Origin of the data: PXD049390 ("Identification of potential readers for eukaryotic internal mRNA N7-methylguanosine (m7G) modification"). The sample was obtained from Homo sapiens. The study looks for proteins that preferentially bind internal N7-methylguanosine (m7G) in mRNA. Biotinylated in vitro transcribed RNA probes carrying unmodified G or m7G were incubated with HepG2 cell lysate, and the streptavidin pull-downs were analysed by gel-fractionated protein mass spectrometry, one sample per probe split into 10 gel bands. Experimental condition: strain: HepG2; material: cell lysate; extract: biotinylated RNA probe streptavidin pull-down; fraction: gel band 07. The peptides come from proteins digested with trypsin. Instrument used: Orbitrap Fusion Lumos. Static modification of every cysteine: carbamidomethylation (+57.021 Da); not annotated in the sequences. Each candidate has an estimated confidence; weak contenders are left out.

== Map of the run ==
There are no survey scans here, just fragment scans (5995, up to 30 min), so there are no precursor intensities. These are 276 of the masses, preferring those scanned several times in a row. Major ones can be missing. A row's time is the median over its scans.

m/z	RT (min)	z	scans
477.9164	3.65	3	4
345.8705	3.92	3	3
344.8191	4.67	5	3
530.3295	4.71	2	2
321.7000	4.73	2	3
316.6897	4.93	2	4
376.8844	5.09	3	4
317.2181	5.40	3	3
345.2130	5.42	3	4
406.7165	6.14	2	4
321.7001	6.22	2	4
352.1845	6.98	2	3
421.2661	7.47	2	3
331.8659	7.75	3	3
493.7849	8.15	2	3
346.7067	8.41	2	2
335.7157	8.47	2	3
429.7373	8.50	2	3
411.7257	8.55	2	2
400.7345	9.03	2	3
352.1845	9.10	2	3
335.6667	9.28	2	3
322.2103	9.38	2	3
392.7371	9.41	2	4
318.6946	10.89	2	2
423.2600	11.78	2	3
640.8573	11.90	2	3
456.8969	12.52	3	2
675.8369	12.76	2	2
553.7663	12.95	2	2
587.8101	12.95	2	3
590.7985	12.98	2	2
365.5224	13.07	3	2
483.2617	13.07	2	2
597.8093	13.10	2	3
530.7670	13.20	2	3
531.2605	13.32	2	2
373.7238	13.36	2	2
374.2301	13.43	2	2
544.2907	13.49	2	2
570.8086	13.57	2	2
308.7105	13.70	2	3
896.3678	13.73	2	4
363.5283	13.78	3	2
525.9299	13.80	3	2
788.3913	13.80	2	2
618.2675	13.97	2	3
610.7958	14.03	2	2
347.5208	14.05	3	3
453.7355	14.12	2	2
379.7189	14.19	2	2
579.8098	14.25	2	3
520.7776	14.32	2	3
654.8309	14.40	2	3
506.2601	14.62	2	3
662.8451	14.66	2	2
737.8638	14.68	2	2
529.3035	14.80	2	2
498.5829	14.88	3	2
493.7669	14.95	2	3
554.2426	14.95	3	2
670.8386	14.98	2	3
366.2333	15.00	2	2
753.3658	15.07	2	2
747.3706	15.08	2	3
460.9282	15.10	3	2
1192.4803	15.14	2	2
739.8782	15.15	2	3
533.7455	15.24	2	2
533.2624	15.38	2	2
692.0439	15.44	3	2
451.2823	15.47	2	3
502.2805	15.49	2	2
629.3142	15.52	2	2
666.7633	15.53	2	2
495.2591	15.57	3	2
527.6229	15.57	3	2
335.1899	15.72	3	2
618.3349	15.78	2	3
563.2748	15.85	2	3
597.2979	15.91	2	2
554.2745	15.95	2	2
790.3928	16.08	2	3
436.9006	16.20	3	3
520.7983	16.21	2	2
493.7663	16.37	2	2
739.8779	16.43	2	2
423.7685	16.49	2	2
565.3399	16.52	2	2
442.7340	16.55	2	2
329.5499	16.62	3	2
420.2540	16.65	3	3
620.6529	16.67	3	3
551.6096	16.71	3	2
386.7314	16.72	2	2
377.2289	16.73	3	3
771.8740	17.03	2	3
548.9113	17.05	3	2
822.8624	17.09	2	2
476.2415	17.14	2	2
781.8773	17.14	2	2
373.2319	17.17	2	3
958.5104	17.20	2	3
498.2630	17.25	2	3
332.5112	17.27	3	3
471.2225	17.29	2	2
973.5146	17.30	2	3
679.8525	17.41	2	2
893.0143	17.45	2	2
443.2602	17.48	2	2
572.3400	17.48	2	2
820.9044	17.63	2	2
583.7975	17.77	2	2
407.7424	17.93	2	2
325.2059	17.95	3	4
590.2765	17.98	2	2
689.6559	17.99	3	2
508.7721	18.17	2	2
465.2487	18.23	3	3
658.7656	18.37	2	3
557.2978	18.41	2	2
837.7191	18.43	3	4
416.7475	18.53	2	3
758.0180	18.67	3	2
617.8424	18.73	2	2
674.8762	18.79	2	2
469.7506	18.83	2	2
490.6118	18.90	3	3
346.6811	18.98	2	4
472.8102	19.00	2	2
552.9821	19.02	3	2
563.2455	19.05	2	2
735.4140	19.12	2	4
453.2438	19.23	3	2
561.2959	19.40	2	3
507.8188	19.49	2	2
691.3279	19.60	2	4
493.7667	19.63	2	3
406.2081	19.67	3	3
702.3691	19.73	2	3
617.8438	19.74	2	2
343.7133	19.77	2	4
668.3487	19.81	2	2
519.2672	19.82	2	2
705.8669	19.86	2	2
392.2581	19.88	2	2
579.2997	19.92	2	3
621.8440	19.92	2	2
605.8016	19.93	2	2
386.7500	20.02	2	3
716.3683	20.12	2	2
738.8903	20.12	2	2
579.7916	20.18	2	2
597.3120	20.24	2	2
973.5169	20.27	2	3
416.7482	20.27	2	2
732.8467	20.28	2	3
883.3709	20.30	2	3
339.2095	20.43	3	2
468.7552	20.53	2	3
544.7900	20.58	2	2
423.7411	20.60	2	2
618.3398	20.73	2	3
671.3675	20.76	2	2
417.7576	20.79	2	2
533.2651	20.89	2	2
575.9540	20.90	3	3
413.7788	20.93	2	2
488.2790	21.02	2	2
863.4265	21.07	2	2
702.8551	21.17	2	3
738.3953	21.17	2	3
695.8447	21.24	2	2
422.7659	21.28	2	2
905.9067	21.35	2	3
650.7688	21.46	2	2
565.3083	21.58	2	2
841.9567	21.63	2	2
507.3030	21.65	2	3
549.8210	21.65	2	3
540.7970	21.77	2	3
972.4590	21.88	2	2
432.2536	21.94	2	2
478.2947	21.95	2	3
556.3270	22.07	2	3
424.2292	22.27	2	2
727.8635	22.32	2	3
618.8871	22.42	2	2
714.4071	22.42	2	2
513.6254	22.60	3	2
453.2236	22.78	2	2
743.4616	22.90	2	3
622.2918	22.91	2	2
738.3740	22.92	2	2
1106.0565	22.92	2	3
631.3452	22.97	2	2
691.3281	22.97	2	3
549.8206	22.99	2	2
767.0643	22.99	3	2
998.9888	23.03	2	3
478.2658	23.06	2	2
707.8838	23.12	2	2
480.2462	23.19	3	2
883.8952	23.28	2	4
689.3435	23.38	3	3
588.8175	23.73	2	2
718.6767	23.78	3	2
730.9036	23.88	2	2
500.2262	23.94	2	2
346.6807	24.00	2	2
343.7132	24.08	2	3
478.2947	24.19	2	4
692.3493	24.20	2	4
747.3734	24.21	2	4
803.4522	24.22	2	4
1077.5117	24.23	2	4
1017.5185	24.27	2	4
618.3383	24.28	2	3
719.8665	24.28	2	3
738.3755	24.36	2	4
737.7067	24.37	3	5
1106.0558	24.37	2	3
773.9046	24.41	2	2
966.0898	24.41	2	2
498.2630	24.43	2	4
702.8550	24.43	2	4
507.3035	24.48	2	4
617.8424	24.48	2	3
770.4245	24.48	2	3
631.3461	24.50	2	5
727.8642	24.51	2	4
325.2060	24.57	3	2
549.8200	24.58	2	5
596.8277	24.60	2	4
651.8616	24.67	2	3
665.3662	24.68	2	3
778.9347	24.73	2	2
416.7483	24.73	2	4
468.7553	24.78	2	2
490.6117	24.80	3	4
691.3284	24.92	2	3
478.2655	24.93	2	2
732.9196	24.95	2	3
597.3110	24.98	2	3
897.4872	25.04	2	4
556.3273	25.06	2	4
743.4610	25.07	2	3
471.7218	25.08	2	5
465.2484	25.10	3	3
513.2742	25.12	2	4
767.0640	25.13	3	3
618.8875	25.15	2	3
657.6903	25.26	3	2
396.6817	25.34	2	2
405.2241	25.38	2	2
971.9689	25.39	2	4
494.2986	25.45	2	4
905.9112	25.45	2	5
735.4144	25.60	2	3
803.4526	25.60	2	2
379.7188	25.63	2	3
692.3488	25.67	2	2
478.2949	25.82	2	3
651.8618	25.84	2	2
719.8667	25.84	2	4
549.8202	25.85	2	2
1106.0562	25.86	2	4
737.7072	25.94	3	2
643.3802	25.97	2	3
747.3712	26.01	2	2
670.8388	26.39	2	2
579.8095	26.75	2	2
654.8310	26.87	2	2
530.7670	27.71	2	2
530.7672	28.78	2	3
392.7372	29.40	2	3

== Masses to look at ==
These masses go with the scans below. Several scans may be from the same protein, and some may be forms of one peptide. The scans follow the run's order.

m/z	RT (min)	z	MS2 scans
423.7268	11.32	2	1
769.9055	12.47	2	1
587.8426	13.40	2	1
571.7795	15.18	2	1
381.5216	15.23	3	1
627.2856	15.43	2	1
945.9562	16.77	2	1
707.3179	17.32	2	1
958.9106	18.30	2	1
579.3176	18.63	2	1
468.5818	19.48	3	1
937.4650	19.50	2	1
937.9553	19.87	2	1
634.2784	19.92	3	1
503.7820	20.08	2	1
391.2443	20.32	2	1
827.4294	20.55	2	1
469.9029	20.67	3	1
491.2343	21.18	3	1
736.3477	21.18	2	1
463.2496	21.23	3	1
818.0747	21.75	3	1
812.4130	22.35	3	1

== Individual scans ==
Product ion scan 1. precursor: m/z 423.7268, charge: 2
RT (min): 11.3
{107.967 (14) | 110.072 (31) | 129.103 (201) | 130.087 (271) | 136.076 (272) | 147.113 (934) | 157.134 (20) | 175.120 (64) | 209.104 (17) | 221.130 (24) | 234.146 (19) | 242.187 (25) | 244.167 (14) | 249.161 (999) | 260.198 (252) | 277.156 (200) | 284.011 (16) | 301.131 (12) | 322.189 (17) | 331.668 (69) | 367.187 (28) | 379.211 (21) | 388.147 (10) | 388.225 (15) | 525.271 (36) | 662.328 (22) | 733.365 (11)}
Marked peaks: 147.113 y1, 234.146 y2, 525.271 y4, 662.328 y5, 331.668 y5²⁺, 733.365 y6, 367.187 y6²⁺, 322.189 b3, 129.103 y1-H2O, 130.087 y1-NH3, 157.134 a2, 209.104 internal-AH, 301.131 internal-HY, 110.072 Imm-H, 136.076 Imm-Y
Match: LAHYQSK
Probability correct: 98%
Other contenders: nothing close

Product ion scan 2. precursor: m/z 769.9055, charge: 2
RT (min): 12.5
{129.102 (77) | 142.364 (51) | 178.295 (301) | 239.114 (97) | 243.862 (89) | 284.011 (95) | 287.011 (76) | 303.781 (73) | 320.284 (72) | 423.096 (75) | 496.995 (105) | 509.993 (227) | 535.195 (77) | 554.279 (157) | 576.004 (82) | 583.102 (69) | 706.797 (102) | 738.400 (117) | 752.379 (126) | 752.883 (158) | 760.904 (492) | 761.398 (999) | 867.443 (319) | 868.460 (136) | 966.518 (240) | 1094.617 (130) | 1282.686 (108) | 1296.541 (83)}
Marked peaks: 554.279 y4, 738.400 y6, 867.443 y7, 966.518 y8, 1282.686 y11, 239.114 b2-H2O, 760.904 prec-H2O²⁺, 761.398 prec-NH3²⁺
Match: QQSTKVEALHQNR
Probability correct: 99%
Other contenders: nothing close

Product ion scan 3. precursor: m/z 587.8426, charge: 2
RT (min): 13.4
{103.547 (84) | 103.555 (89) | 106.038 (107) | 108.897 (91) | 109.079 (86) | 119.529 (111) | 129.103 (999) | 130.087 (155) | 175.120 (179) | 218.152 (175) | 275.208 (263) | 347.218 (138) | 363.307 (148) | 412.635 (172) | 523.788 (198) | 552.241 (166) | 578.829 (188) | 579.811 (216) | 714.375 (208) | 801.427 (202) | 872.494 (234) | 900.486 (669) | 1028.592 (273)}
Marked peaks: no ion series assigned
Match: none found

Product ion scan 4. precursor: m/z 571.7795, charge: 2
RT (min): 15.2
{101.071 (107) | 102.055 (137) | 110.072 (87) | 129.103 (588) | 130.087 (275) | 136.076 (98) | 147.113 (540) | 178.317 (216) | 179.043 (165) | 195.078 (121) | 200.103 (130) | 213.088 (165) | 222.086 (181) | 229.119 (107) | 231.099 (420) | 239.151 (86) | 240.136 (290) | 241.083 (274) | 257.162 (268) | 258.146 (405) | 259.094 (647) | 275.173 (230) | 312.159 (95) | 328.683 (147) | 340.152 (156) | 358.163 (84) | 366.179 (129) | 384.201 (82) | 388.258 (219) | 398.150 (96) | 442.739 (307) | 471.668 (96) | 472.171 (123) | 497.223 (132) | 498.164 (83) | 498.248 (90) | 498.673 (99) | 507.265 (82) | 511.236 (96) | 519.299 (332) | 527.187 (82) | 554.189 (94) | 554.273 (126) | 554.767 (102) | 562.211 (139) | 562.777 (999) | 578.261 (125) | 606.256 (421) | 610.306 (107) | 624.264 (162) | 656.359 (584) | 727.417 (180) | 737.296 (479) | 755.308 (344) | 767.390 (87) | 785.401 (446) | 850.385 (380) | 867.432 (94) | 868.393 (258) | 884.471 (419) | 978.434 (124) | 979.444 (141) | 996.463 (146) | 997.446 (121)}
Marked peaks: 147.113 y1, 275.173 y2, 388.258 y3, 519.299 y4, 656.359 y5, 328.683 y5²⁺, 785.401 y6, 884.471 y7, 442.739 y7²⁺, 507.265 y8²⁺, 259.094 b2, 358.163 b3, 624.264 b5, 755.308 b6, 868.393 b7, 129.103 y1-H2O, 130.087 y1-NH3, 257.162 y2-H2O, 258.146 y2-NH3, 767.390 y6-H2O, 384.201 y6-H2O²⁺, 241.083 b2-H2O, 340.152 b3-H2O, 606.256 b5-H2O, 737.296 b6-H2O, 850.385 b7-H2O, 978.434 b8-H2O, 102.055 a1, 231.099 a2, 562.777 prec-H2O²⁺, 229.119 internal-EV, 366.179 internal-VEH, 398.150 internal-EHM, 497.223 internal-VEHM, 511.236 internal-EHMI, 101.071 Imm-Q, 110.072 Imm-H, 979.444 b8-H2O 13C
Match: EEVEHMIQK
Probability correct: 99%
Other contenders: nothing close

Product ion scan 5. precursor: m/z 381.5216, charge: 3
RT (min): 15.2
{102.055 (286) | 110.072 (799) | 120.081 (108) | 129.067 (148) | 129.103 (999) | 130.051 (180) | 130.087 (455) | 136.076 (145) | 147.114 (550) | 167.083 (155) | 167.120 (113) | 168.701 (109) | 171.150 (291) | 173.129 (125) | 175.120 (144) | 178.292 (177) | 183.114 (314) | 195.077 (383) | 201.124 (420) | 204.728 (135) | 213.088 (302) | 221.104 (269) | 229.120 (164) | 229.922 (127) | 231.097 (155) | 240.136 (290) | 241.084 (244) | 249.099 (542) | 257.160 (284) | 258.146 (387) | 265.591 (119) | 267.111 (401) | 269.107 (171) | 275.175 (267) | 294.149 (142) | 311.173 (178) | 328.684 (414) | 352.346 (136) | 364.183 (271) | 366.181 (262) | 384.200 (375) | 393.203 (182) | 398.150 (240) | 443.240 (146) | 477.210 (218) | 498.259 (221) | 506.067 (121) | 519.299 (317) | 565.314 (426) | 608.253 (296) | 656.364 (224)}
Same neutral mass as scan 4, at another charge and at about the same time. The peaks in common include that scan's y1, y2, y4, y5 and y5²⁺.
Marked peaks: 147.114 y1, 275.175 y2, 519.299 y4, 656.364 y5, 328.684 y5²⁺, 393.203 y6²⁺, 129.103 y1-H2O, 130.087 y1-NH3, 257.160 y2-H2O, 258.146 y2-NH3, 384.200 y6-H2O²⁺, 498.259 y8-H2O²⁺, 241.084 b2-H2O, 102.055 a1, 231.097 a2, 366.181 internal-VEH, 398.150 internal-EHM, 110.072 Imm-H
Match: EEVEHMIQK
Probability correct: 99%
Other contenders: nothing close

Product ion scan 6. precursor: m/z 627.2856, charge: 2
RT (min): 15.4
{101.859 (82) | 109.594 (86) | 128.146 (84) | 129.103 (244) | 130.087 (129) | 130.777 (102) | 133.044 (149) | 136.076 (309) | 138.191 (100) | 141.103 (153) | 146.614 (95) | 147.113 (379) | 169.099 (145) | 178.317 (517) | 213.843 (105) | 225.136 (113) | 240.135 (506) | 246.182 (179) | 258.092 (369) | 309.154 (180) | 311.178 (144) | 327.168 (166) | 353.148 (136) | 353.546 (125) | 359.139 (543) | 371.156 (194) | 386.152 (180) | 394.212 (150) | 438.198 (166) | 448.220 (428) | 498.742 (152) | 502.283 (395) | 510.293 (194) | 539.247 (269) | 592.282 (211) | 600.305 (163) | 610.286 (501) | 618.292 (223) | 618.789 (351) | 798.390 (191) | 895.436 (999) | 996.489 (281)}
Marked peaks: 147.113 y1, 246.182 y2, 510.293 y4, 798.390 y6, 895.436 y7, 448.220 y7²⁺, 996.489 y8, 498.742 y8²⁺, 258.092 b2, 359.139 b3, 129.103 y1-H2O, 130.087 y1-NH3, 133.044 a1, 618.292 prec-H2O²⁺, 386.152 internal-PCQ, 136.076 Imm-Y
Match: CPTPCQTYVK
Probability correct: 99%
Other contenders: nothing close

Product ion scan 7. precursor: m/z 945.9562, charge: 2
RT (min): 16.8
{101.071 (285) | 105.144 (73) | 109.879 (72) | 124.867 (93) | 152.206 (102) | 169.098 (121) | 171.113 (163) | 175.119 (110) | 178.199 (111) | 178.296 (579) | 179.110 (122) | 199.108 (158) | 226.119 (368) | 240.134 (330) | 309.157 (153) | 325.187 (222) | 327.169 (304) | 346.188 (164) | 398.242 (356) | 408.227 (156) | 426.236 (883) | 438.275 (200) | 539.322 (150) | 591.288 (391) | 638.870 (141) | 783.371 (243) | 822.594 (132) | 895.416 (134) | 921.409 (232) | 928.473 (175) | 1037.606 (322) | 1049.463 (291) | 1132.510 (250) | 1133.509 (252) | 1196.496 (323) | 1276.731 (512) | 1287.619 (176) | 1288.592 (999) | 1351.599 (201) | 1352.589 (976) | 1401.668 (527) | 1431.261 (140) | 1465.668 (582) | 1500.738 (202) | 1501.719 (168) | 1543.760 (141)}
Marked peaks: 175.119 y1, 346.188 y3, 591.288 y6, 921.409 y9, 1049.463 y10, 1196.496 y11, 1352.589 y13, 1465.668 y14, 895.416 y17²⁺, 199.108 b2, 327.169 b3, 426.236 b4, 539.322 b5, 1288.592 y13-CH4SO, 1401.668 y14-CH4SO, 1500.738 y15-CH4SO, 309.157 b3-H2O, 408.227 b4-H2O, 171.113 a2, 398.242 a4, 226.119 internal-PQ, 325.187 internal-PQV, 438.275 internal-PQVI, 101.071 Imm-Q
Match: TPQVIGVM(ox)QSQN(deam)SSAGNR
Probability correct: 85%
Other contenders: TPQVIGVM(ox)QSQ(deam)NSSAGNR (confidence 15%)
Same sequence; the site is what is uncertain.

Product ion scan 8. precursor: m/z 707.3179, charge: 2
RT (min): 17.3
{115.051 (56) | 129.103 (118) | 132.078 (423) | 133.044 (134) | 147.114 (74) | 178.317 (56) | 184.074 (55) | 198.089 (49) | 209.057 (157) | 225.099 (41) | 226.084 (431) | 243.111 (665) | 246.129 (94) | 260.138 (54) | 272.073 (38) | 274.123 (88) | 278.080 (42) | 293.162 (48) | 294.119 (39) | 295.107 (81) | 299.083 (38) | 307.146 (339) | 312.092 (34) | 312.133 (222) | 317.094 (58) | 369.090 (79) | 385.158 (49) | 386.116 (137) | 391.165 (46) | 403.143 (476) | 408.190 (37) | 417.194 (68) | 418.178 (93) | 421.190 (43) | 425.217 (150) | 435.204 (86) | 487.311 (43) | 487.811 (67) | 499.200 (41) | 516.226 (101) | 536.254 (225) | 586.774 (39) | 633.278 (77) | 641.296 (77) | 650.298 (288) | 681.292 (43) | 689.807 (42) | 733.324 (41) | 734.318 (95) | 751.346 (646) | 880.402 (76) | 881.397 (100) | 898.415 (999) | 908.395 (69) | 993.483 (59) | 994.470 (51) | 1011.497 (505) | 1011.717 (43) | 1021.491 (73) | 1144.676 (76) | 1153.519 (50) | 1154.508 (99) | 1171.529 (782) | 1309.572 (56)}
Marked peaks: 147.114 y1, 307.146 y2, 435.204 y3, 536.254 y4, 650.298 y5, 751.346 y6, 898.415 y7, 1011.497 y8, 1171.529 y9, 243.111 b2, 403.143 b3, 516.226 b4, 129.103 y1-H2O, 417.194 y3-H2O, 418.178 y3-NH3, 734.318 y6-NH3, 880.402 y7-H2O, 881.397 y7-NH3, 993.483 y8-H2O, 994.470 y8-NH3, 1153.519 y9-H2O, 1154.508 y9-NH3, 641.296 y10-H2O²⁺, 225.099 b2-H2O, 226.084 b2-NH3, 386.116 b3-NH3, 499.200 b4-NH3, 246.129 internal-CL-CO, 274.123 internal-CL, 421.190 internal-CLF, 133.044 Imm-C(cam)
Match: NQCLFTNTQCK
Probability correct: 99%
Other contenders: nothing close

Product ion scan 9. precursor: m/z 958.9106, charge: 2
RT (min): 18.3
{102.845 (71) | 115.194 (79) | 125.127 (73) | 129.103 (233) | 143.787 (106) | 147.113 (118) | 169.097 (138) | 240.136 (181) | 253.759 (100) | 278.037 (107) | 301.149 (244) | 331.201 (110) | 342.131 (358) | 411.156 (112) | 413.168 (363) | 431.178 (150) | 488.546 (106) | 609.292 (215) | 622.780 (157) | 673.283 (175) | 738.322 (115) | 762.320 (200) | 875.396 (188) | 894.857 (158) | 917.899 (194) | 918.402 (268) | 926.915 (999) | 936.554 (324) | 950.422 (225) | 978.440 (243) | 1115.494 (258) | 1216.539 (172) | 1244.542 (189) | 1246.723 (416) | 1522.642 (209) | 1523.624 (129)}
Marked peaks: 147.113 y1, 673.283 y5, 894.857 y14²⁺, 301.149 b3, 978.440 b8, 1115.494 b9, 1244.542 b10, 622.780 b10²⁺, 1522.642 b12, 129.103 y1-H2O, 609.292 y5-CH4SO, 875.396 y7-CH4SO, 169.097 b2-NH3, 1216.539 a10, 926.915 prec-CH4SO²⁺
Match: KGDQCEFLHEYDM(ox)TK
Probability correct: 99%
Other contenders: nothing close

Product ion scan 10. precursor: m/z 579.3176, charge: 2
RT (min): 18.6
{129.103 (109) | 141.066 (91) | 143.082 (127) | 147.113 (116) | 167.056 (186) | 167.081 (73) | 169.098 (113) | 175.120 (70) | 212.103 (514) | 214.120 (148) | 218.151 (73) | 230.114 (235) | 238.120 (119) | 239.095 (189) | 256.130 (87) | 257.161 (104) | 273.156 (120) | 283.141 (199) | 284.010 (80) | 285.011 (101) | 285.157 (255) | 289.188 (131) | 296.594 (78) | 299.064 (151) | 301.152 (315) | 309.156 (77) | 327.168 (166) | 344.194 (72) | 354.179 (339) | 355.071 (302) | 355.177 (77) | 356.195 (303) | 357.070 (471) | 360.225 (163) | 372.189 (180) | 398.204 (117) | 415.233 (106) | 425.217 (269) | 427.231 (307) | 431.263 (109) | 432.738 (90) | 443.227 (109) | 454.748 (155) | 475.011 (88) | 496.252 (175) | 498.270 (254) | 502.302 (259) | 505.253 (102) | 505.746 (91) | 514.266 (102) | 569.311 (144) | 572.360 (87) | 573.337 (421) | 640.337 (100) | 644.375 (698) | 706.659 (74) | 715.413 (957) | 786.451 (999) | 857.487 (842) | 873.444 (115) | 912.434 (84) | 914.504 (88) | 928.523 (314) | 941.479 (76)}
Marked peaks: no ion series assigned
Match: no reliable match

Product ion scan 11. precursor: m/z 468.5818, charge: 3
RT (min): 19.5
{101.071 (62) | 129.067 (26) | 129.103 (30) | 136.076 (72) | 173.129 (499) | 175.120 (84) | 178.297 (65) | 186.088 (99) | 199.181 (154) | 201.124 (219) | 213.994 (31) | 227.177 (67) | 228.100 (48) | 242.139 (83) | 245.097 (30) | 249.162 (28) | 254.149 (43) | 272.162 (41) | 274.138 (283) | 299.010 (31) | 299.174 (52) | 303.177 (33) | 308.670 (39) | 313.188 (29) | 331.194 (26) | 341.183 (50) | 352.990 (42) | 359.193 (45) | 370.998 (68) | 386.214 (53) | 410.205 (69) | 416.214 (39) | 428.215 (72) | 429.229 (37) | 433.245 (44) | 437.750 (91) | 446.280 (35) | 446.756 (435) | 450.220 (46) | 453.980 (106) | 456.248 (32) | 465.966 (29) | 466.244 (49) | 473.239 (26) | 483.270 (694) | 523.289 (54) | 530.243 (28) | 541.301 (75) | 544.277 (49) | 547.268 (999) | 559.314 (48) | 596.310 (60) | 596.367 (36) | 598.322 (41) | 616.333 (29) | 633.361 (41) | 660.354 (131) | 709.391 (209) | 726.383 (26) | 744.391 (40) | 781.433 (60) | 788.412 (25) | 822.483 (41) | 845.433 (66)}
Marked peaks: 175.120 y1, 303.177 y2, 547.268 y4, 274.138 y4²⁺, 660.354 y5, 788.412 y6, 845.433 y7, 201.124 b2, 272.162 b3, 359.193 b4, 559.314 b6, 616.333 b7, 744.391 b8, 386.214 y3-CH4SO, 483.270 y4-CH4SO, 530.243 y4-NH3, 242.139 y4-CH4SO²⁺, 781.433 y7-CH4SO, 254.149 b3-H2O, 341.183 b4-H2O, 428.215 b5-H2O, 541.301 b6-H2O, 598.322 b7-H2O, 726.383 b8-H2O, 173.129 a2, 186.088 internal-GQ, 245.097 internal-PM(ox), 299.174 internal-LGQ, 101.071 Imm-Q
Match: TVASSLGQIPM(ox)QR
Probability correct: 99%
Other contenders: nothing close

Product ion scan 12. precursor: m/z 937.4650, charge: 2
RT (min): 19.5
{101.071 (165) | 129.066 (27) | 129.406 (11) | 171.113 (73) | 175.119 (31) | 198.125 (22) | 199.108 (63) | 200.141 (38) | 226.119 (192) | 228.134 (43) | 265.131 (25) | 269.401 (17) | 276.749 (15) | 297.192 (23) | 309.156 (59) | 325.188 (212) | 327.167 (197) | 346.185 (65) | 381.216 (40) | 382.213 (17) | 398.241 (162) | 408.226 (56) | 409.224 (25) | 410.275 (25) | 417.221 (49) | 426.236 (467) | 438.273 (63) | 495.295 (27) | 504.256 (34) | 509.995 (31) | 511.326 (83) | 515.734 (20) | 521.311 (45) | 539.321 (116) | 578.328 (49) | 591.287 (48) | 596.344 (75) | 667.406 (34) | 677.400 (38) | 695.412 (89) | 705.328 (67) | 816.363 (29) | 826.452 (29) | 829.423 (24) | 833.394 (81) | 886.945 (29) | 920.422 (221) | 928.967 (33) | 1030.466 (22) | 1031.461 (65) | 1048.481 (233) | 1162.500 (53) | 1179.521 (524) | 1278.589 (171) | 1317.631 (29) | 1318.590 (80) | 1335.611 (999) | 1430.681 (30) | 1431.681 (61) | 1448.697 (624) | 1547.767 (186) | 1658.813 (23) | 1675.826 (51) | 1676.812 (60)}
Against scan 7, this peptide measures about 16.98 Da lighter. Shared peaks include scan 7's b2, b3, b4, b5, y1, y3 and y6. Shifted by that mass, divided by the ion's charge: that scan's y11 to 1179.521, y13 to 1335.611, y14 to 1448.697, y17²⁺ to 886.945.
Marked peaks: 175.119 y1, 346.185 y3, 417.221 y4, 504.256 y5, 591.287 y6, 705.328 y7, 833.394 y8, 920.422 y9, 1048.481 y10, 1179.521 y11, 1278.589 y12, 1335.611 y13, 1448.697 y14, 1547.767 y15, 1675.826 y16, 886.945 y17²⁺, 199.108 b2, 327.167 b3, 426.236 b4, 539.321 b5, 596.344 b6, 695.412 b7, 826.452 b8, 816.363 y8-NH3, 1030.466 y10-H2O, 1031.461 y10-NH3, 515.734 y10-H2O²⁺, 1162.500 y11-NH3, 1318.590 y13-NH3, 1430.681 y14-H2O, 1431.681 y14-NH3, 1658.813 y16-NH3, 309.156 b3-H2O, 408.226 b4-H2O, 521.311 b5-H2O, 578.328 b6-H2O, 677.400 b7-H2O, 171.113 a2, 398.241 a4, 511.326 a5, 129.066 internal-AG, 198.125 internal-PQ-CO, 200.141 internal-QV-CO, 226.119 internal-PQ, 228.134 internal-QV, 325.188 internal-PQV, 438.273 internal-PQVI, 495.295 internal-PQVIG, 101.071 Imm-Q
Match: TPQVIGVMQSQNSSAGNR
Probability correct: 99%
Other contenders: nothing close

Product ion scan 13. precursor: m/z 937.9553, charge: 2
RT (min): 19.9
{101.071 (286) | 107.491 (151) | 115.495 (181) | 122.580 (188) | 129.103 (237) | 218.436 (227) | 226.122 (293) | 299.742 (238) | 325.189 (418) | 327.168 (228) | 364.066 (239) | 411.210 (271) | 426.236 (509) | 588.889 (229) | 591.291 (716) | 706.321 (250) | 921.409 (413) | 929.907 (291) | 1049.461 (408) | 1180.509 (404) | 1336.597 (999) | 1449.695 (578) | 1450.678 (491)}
Compared with scan 12, the neutral mass is about 0.98 Da heavier. Shared peaks include scan 12's b3, b4 and y6. Shifted by that mass: scan 12's y7 to 706.321, y9 to 921.409, y10 to 1049.461, y11 to 1180.509, y13 to 1336.597.
Marked peaks: 591.291 y6, 706.321 y7, 921.409 y9, 1049.461 y10, 1180.509 y11, 1336.597 y13, 1449.695 y14, 327.168 b3, 426.236 b4, 226.122 internal-PQ, 325.189 internal-PQV, 101.071 Imm-Q
Match: TPQVIGVMQSQN(deam)SSAGNR
Probability correct: 85%
Other contenders: other (confidence 15%)

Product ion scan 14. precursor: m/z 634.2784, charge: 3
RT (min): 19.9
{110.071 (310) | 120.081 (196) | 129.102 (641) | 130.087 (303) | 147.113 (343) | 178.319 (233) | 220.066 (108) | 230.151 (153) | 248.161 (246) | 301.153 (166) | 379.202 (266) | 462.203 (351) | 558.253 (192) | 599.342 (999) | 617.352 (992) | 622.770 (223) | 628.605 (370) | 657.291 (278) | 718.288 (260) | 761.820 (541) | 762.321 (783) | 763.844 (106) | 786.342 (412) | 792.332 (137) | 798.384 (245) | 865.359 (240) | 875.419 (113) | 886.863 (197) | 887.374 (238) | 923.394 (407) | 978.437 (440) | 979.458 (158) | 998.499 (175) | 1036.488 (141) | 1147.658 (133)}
Relative to scan 9, this peptide measures about 15.99 Da lighter. Recurring here: that scan's b3, b8, b10²⁺ and y1. Shifted by that mass, divided by the ion's charge: scan 9's y5 to 657.291, y14²⁺ to 886.863.
Marked peaks: 147.113 y1, 248.161 y2, 379.202 y3, 657.291 y5, 786.342 y6, 923.394 y7, 462.203 y7²⁺, 1036.488 y8, 886.863 y14²⁺, 301.153 b3, 718.288 b6, 865.359 b7, 978.437 b8, 558.253 b9²⁺, 622.770 b10²⁺, 761.820 b12²⁺, 129.102 y1-H2O, 130.087 y1-NH3, 230.151 y2-H2O, 792.332 y12-NH3²⁺, 628.605 prec-NH3³⁺, 110.071 Imm-H, 120.081 Imm-F, 762.321 b12²⁺ 13C
Match: KGDQCEFLHEYDMTK
Probability correct: 99%
Other contenders: nothing close

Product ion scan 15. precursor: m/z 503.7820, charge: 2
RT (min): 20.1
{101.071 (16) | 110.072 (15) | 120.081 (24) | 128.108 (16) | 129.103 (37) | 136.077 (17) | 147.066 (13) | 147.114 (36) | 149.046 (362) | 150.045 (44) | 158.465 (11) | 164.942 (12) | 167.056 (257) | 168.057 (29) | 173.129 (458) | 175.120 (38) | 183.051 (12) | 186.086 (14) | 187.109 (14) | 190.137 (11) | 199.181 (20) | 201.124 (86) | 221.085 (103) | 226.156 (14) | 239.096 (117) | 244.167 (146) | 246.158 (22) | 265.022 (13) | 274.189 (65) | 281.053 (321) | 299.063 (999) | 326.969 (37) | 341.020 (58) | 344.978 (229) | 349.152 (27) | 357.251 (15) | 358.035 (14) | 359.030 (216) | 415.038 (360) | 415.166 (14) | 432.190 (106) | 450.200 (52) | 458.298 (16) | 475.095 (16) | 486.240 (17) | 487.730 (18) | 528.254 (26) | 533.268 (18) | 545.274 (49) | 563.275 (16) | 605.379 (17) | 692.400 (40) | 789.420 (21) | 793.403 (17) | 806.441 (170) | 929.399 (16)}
Marked peaks: 147.114 y1, 244.167 y2, 357.251 y3, 458.298 y4, 692.400 y6, 806.441 y7, 201.124 b2, 129.103 y1-H2O, 226.156 y2-H2O, 789.420 y7-NH3, 173.129 a2, 349.152 internal-NSF, 450.200 internal-NSFT, 120.081 Imm-F
Match: TVNSFTIPK
Probability correct: 99%
Other contenders: nothing close

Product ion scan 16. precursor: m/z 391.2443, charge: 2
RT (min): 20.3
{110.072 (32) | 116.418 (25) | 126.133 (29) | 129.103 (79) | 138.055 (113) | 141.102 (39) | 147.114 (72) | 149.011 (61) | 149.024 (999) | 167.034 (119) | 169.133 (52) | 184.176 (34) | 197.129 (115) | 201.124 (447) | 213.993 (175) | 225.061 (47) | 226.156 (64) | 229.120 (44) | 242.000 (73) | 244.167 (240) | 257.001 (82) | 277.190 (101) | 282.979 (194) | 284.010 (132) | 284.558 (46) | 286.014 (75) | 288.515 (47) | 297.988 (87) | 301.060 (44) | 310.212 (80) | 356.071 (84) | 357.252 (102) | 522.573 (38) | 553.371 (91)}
Marked peaks: 147.114 y1, 244.167 y2, 357.252 y3, 553.371 y5, 277.190 y5²⁺, 229.120 b2, 129.103 y1-H2O, 226.156 y2-H2O, 201.124 a2, 310.212 internal-IPV
Match: DIPVLPK
Probability correct: 55%
Other contenders: other (confidence 45%)

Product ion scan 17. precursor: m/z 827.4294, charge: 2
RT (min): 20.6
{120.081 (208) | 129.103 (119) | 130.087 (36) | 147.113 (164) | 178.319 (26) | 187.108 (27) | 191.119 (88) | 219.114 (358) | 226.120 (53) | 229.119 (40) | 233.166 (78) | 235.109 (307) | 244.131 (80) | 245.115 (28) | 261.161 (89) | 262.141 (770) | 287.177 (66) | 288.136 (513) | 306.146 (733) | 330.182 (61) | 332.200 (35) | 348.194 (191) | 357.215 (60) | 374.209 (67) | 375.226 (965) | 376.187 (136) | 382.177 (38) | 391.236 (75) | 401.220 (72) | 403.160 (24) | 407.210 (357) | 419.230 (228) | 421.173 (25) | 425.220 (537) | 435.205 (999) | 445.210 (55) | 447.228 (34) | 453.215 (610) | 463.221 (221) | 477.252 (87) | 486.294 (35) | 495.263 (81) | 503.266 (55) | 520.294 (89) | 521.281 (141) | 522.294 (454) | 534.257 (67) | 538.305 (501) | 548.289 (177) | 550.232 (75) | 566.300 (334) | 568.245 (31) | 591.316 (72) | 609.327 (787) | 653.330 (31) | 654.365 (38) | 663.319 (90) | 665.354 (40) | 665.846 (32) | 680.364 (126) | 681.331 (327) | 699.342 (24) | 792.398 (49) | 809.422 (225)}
Marked peaks: no ion series assigned
Match: no confident match

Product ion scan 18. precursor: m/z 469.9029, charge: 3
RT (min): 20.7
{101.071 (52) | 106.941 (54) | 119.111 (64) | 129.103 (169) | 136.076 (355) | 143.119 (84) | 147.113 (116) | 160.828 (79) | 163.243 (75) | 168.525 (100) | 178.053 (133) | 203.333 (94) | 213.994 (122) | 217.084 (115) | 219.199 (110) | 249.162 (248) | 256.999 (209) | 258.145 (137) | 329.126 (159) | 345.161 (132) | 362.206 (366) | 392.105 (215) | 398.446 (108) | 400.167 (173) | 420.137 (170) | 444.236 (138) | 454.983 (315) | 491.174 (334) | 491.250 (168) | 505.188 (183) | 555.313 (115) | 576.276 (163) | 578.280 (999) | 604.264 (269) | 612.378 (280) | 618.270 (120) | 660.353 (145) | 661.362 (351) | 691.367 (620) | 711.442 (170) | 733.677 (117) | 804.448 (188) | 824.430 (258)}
Marked peaks: 147.113 y1, 362.206 y3, 491.250 y4, 578.280 y5, 691.367 y6, 804.448 y7, 420.137 b3, 491.174 b4, 604.264 b5, 129.103 y1-H2O, 258.145 y2-NH3, 345.161 internal-CAL, 392.105 internal-CCA, 505.188 internal-CCAL, 101.071 Imm-Q
Match: VCCALLISESQK
Probability correct: 99%
Other contenders: nothing close

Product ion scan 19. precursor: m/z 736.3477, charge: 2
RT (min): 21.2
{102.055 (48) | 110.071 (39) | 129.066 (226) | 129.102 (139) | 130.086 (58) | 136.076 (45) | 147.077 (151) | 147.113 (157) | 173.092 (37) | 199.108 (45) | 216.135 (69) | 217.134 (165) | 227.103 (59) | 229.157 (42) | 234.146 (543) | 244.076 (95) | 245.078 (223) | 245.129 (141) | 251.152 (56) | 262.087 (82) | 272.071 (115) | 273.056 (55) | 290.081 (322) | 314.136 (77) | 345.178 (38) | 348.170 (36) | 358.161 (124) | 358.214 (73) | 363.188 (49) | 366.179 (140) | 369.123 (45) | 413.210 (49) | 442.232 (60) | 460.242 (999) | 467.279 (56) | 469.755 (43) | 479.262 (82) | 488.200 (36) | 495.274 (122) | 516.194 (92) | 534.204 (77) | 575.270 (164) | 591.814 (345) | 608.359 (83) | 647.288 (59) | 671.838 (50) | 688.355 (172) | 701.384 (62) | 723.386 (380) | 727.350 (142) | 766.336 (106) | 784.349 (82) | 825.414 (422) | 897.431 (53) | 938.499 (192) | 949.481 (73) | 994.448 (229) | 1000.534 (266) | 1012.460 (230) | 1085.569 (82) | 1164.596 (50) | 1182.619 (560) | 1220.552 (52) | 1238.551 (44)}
Marked peaks: 147.113 y1, 234.146 y2, 363.188 y3, 460.242 y4, 575.270 y5, 688.355 y6, 825.414 y7, 413.210 y7²⁺, 938.499 y8, 469.755 y8²⁺, 1085.569 y9, 1182.619 y10, 591.814 y10²⁺, 290.081 b2, 534.204 b4, 647.288 b5, 784.349 b6, 897.431 b7, 1012.460 b8, 1238.551 b10, 129.102 y1-H2O, 130.086 y1-NH3, 216.135 y2-H2O, 345.178 y3-H2O, 442.232 y4-H2O, 272.071 b2-H2O, 369.123 b3-H2O, 516.194 b4-H2O, 766.336 b6-H2O, 994.448 b8-H2O, 1220.552 b10-H2O, 102.055 a1, 262.087 a2, 727.350 prec-H2O²⁺, 199.108 internal-PE-CO, 217.134 internal-PF-CO, 227.103 internal-PE, 245.129 internal-PF, 251.152 internal-LH, 314.136 internal-PES, 358.214 internal-PFL, 366.179 internal-HID, 479.262 internal-LHID, 495.274 internal-PFLH, 608.359 internal-PFLHI, 723.386 internal-PFLHID, 110.071 Imm-H
Match: ECPFLHIDPESK
Probability correct: 99%
Other contenders: nothing close

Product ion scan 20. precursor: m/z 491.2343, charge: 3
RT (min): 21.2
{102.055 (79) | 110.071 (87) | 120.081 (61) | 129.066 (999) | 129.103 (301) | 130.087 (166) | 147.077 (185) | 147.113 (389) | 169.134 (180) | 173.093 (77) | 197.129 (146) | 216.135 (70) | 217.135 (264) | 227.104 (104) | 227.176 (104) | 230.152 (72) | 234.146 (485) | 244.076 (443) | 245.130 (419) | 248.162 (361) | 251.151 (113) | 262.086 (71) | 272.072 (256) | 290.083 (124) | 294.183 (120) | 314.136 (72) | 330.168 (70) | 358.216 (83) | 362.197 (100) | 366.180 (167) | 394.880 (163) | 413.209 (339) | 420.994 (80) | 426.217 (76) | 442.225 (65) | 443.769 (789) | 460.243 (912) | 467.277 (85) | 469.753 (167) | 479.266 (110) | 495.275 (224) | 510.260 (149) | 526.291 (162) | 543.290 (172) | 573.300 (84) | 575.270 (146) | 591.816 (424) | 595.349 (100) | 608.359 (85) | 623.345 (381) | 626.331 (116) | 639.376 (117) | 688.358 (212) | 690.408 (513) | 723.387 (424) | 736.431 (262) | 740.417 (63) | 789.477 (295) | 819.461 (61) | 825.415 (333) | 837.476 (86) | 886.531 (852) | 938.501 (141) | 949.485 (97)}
Same neutral mass as scan 19, in a different charge state and at about the same time. The peaks in common include scan 19's y4, y5, y6, y7, y7²⁺, y8, y8²⁺ and y10²⁺.
Marked peaks: 147.113 y1, 234.146 y2, 460.243 y4, 575.270 y5, 688.358 y6, 825.415 y7, 413.209 y7²⁺, 938.501 y8, 469.753 y8²⁺, 543.290 y9²⁺, 591.816 y10²⁺, 394.880 y10³⁺, 290.083 b2, 129.103 y1-H2O, 130.087 y1-NH3, 216.135 y2-H2O, 173.093 y3-H2O²⁺, 272.072 b2-H2O, 102.055 a1, 262.086 a2, 314.136 internal-PES, 358.216 internal-PFL, 366.180 internal-HID, 479.266 internal-LHID, 495.275 internal-PFLH, 608.359 internal-PFLHI, 723.387 internal-PFLHID, 110.071 Imm-H, 120.081 Imm-F
Match: ECPFLHIDPESK
Probability correct: 99%
Other contenders: nothing close

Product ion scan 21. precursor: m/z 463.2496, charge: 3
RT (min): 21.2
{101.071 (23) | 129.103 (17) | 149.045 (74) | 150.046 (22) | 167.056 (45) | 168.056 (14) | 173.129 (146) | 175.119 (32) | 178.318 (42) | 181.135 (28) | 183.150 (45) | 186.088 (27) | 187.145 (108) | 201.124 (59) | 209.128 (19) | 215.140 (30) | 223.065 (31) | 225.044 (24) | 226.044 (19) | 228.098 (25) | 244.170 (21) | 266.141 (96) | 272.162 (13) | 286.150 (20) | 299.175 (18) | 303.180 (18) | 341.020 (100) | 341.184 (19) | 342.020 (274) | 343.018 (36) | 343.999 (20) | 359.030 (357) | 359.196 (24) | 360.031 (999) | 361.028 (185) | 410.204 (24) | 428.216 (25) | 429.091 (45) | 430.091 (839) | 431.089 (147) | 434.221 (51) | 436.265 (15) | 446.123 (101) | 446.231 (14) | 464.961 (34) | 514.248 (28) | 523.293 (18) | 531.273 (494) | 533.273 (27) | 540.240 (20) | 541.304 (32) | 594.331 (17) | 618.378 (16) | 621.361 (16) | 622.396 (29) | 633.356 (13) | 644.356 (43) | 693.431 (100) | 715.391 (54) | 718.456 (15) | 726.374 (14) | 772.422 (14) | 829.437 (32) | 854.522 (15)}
Against scan 11, this peptide measures about 16.00 Da lighter. Recurring here: that scan's b2, b3, b4, y1 and y2. Moved by the same mass, divided by the ion's charge: that scan's y4 to 531.273, y4²⁺ to 266.141, y5 to 644.356, y6 to 772.422, y7 to 829.437.
Marked peaks: 175.119 y1, 303.180 y2, 434.221 y3, 531.273 y4, 266.141 y4²⁺, 644.356 y5, 772.422 y6, 829.437 y7, 201.124 b2, 272.162 b3, 359.196 b4, 446.231 b5, 286.150 y2-NH3, 514.248 y4-NH3, 341.184 b4-H2O, 428.216 b5-H2O, 541.304 b6-H2O, 726.374 b8-H2O, 173.129 a2, 244.170 a3, 299.175 internal-LGQ, 101.071 Imm-Q
Match: TVASSLGQIPMQR
Probability correct: 99%
Other contenders: nothing close

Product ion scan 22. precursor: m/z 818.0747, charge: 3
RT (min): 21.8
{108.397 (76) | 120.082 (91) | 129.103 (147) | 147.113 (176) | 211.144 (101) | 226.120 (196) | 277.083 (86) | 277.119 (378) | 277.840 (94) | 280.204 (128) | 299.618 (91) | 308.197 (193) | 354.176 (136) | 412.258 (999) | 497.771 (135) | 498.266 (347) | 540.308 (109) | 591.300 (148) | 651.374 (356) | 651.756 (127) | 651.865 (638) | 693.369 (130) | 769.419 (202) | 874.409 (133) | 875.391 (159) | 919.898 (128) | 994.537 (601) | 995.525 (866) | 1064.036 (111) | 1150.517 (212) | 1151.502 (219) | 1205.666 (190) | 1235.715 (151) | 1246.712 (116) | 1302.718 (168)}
Marked peaks: 147.113 y1, 412.258 y4, 540.308 y5, 769.419 y7, 995.525 y9, 498.266 y9²⁺, 1205.666 y11, 1302.718 y12, 651.865 y12²⁺, 277.119 b2, 1150.517 b10, 129.103 y1-H2O, 875.391 b8-H2O, 211.144 internal-LP, 226.120 internal-QP, 308.197 internal-PPL, 120.082 Imm-F
Match: FELPM(ox)GTTEQPPLPQ(deam)QTQPPAK
Probability correct: 75%
Other contenders: FELPM(ox)GTTEQPPLPQQ(deam)TQPPAK (confidence 10%); other (confidence 15%)
Same sequence; the site is what is uncertain.

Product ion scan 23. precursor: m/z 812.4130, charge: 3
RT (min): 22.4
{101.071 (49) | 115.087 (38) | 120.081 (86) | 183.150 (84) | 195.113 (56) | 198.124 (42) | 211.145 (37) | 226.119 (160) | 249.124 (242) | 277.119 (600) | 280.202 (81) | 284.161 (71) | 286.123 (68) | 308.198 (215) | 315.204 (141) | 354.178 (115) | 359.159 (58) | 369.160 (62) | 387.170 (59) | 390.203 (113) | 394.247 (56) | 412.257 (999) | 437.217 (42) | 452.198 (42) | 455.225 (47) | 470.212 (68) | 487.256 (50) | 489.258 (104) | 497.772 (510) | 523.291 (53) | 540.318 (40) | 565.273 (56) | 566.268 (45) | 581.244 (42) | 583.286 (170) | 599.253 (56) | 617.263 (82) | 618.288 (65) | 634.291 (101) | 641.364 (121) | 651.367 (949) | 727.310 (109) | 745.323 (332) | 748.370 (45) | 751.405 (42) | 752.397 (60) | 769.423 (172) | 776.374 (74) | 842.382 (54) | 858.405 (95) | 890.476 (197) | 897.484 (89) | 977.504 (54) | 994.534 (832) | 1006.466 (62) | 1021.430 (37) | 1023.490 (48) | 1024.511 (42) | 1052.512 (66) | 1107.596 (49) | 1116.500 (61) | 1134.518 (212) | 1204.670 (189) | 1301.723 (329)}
Marked peaks: 315.204 y3, 412.257 y4, 540.318 y5, 641.364 y6, 769.423 y7, 897.484 y8, 994.534 y9, 497.772 y9²⁺, 1204.670 y11, 1301.723 y12, 651.367 y12²⁺, 277.119 b2, 390.203 b3, 487.256 b4, 776.374 b7, 1006.466 b9, 1134.518 b10, 394.247 y4-H2O, 523.291 y5-NH3, 751.405 y7-H2O, 752.397 y7-NH3, 977.504 y9-NH3, 489.258 y9-NH3²⁺, 1116.500 b10-H2O, 249.124 a2, 748.370 a7, 183.150 internal-LP-CO, 195.113 internal-PP, 198.124 internal-QP-CO, 211.145 internal-LP, 226.119 internal-QP, 286.123 internal-PMG, 308.198 internal-PPL, 354.178 internal-PQQ, 359.159 internal-TEQ, 387.170 internal-PMGT, 455.225 internal-PQQT, 583.286 internal-PQQTQ, 617.263 internal-PMGTTE, 101.071 Imm-Q, 120.081 Imm-F
Match: FELPMGTTEQPPLPQQTQPPAK
Probability correct: 99%
Other contenders: nothing close

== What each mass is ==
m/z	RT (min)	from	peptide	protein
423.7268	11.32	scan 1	LAHYQSK	ZNF346
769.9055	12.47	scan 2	QQSTKVEALHQNR	ZNF346
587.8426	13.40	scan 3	unlabelled	-
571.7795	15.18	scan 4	EEVEHMIQK	ZNF346
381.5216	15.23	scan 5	EEVEHMIQK	ZNF346
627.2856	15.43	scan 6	CPTPCQTYVK	KPLCE
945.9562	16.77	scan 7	TPQVIGVM(ox)QSQN(deam)SSAGNR (site uncertain)	CPSF4
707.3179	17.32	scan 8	NQCLFTNTQCK	ZNF346
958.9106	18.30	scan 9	KGDQCEFLHEYDM(ox)TK	CPSF4
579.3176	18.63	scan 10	unlabelled	-
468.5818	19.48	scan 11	TVASSLGQIPM(ox)QR	ZNF346
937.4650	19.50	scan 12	TPQVIGVMQSQNSSAGNR	CPSF4
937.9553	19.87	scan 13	TPQVIGVMQSQN(deam)SSAGNR	CPSF4
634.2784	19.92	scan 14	KGDQCEFLHEYDMTK	CPSF4
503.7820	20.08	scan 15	TVNSFTIPK	CCDC59
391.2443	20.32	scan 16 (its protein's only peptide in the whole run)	DIPVLPK (uncertain)	MUCL1, if the peptide is right (rests on one peptide)
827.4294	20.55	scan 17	unlabelled	-
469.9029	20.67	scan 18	VCCALLISESQK	ZNF346
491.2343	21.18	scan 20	ECPFLHIDPESK	CPSF4
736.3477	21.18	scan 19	ECPFLHIDPESK	CPSF4
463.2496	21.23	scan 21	TVASSLGQIPMQR	ZNF346
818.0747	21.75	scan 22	FELPM(ox)GTTEQPPLPQ(deam)QTQPPAK (site uncertain)	CPSF4
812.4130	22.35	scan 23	FELPMGTTEQPPLPQQTQPPAK	CPSF4

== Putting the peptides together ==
- Scans 1, 2, 4, 5, 8, 11, 18 and 21: 6 peptides of Zinc finger protein 346 (ZNF346, Q9UL40). These scans cover residues 57-95, 166-178 and 270-282 of its 294 residues.
- Scans 7, 9, 12, 13, 14, 19, 20, 22 and 23: 4 peptides of Cleavage and polyadenylation specificity factor subunit 4 (CPSF4, O95639). These scans cover residues 78-92, 109-120, 169-190 and 218-235 of its 269 residues.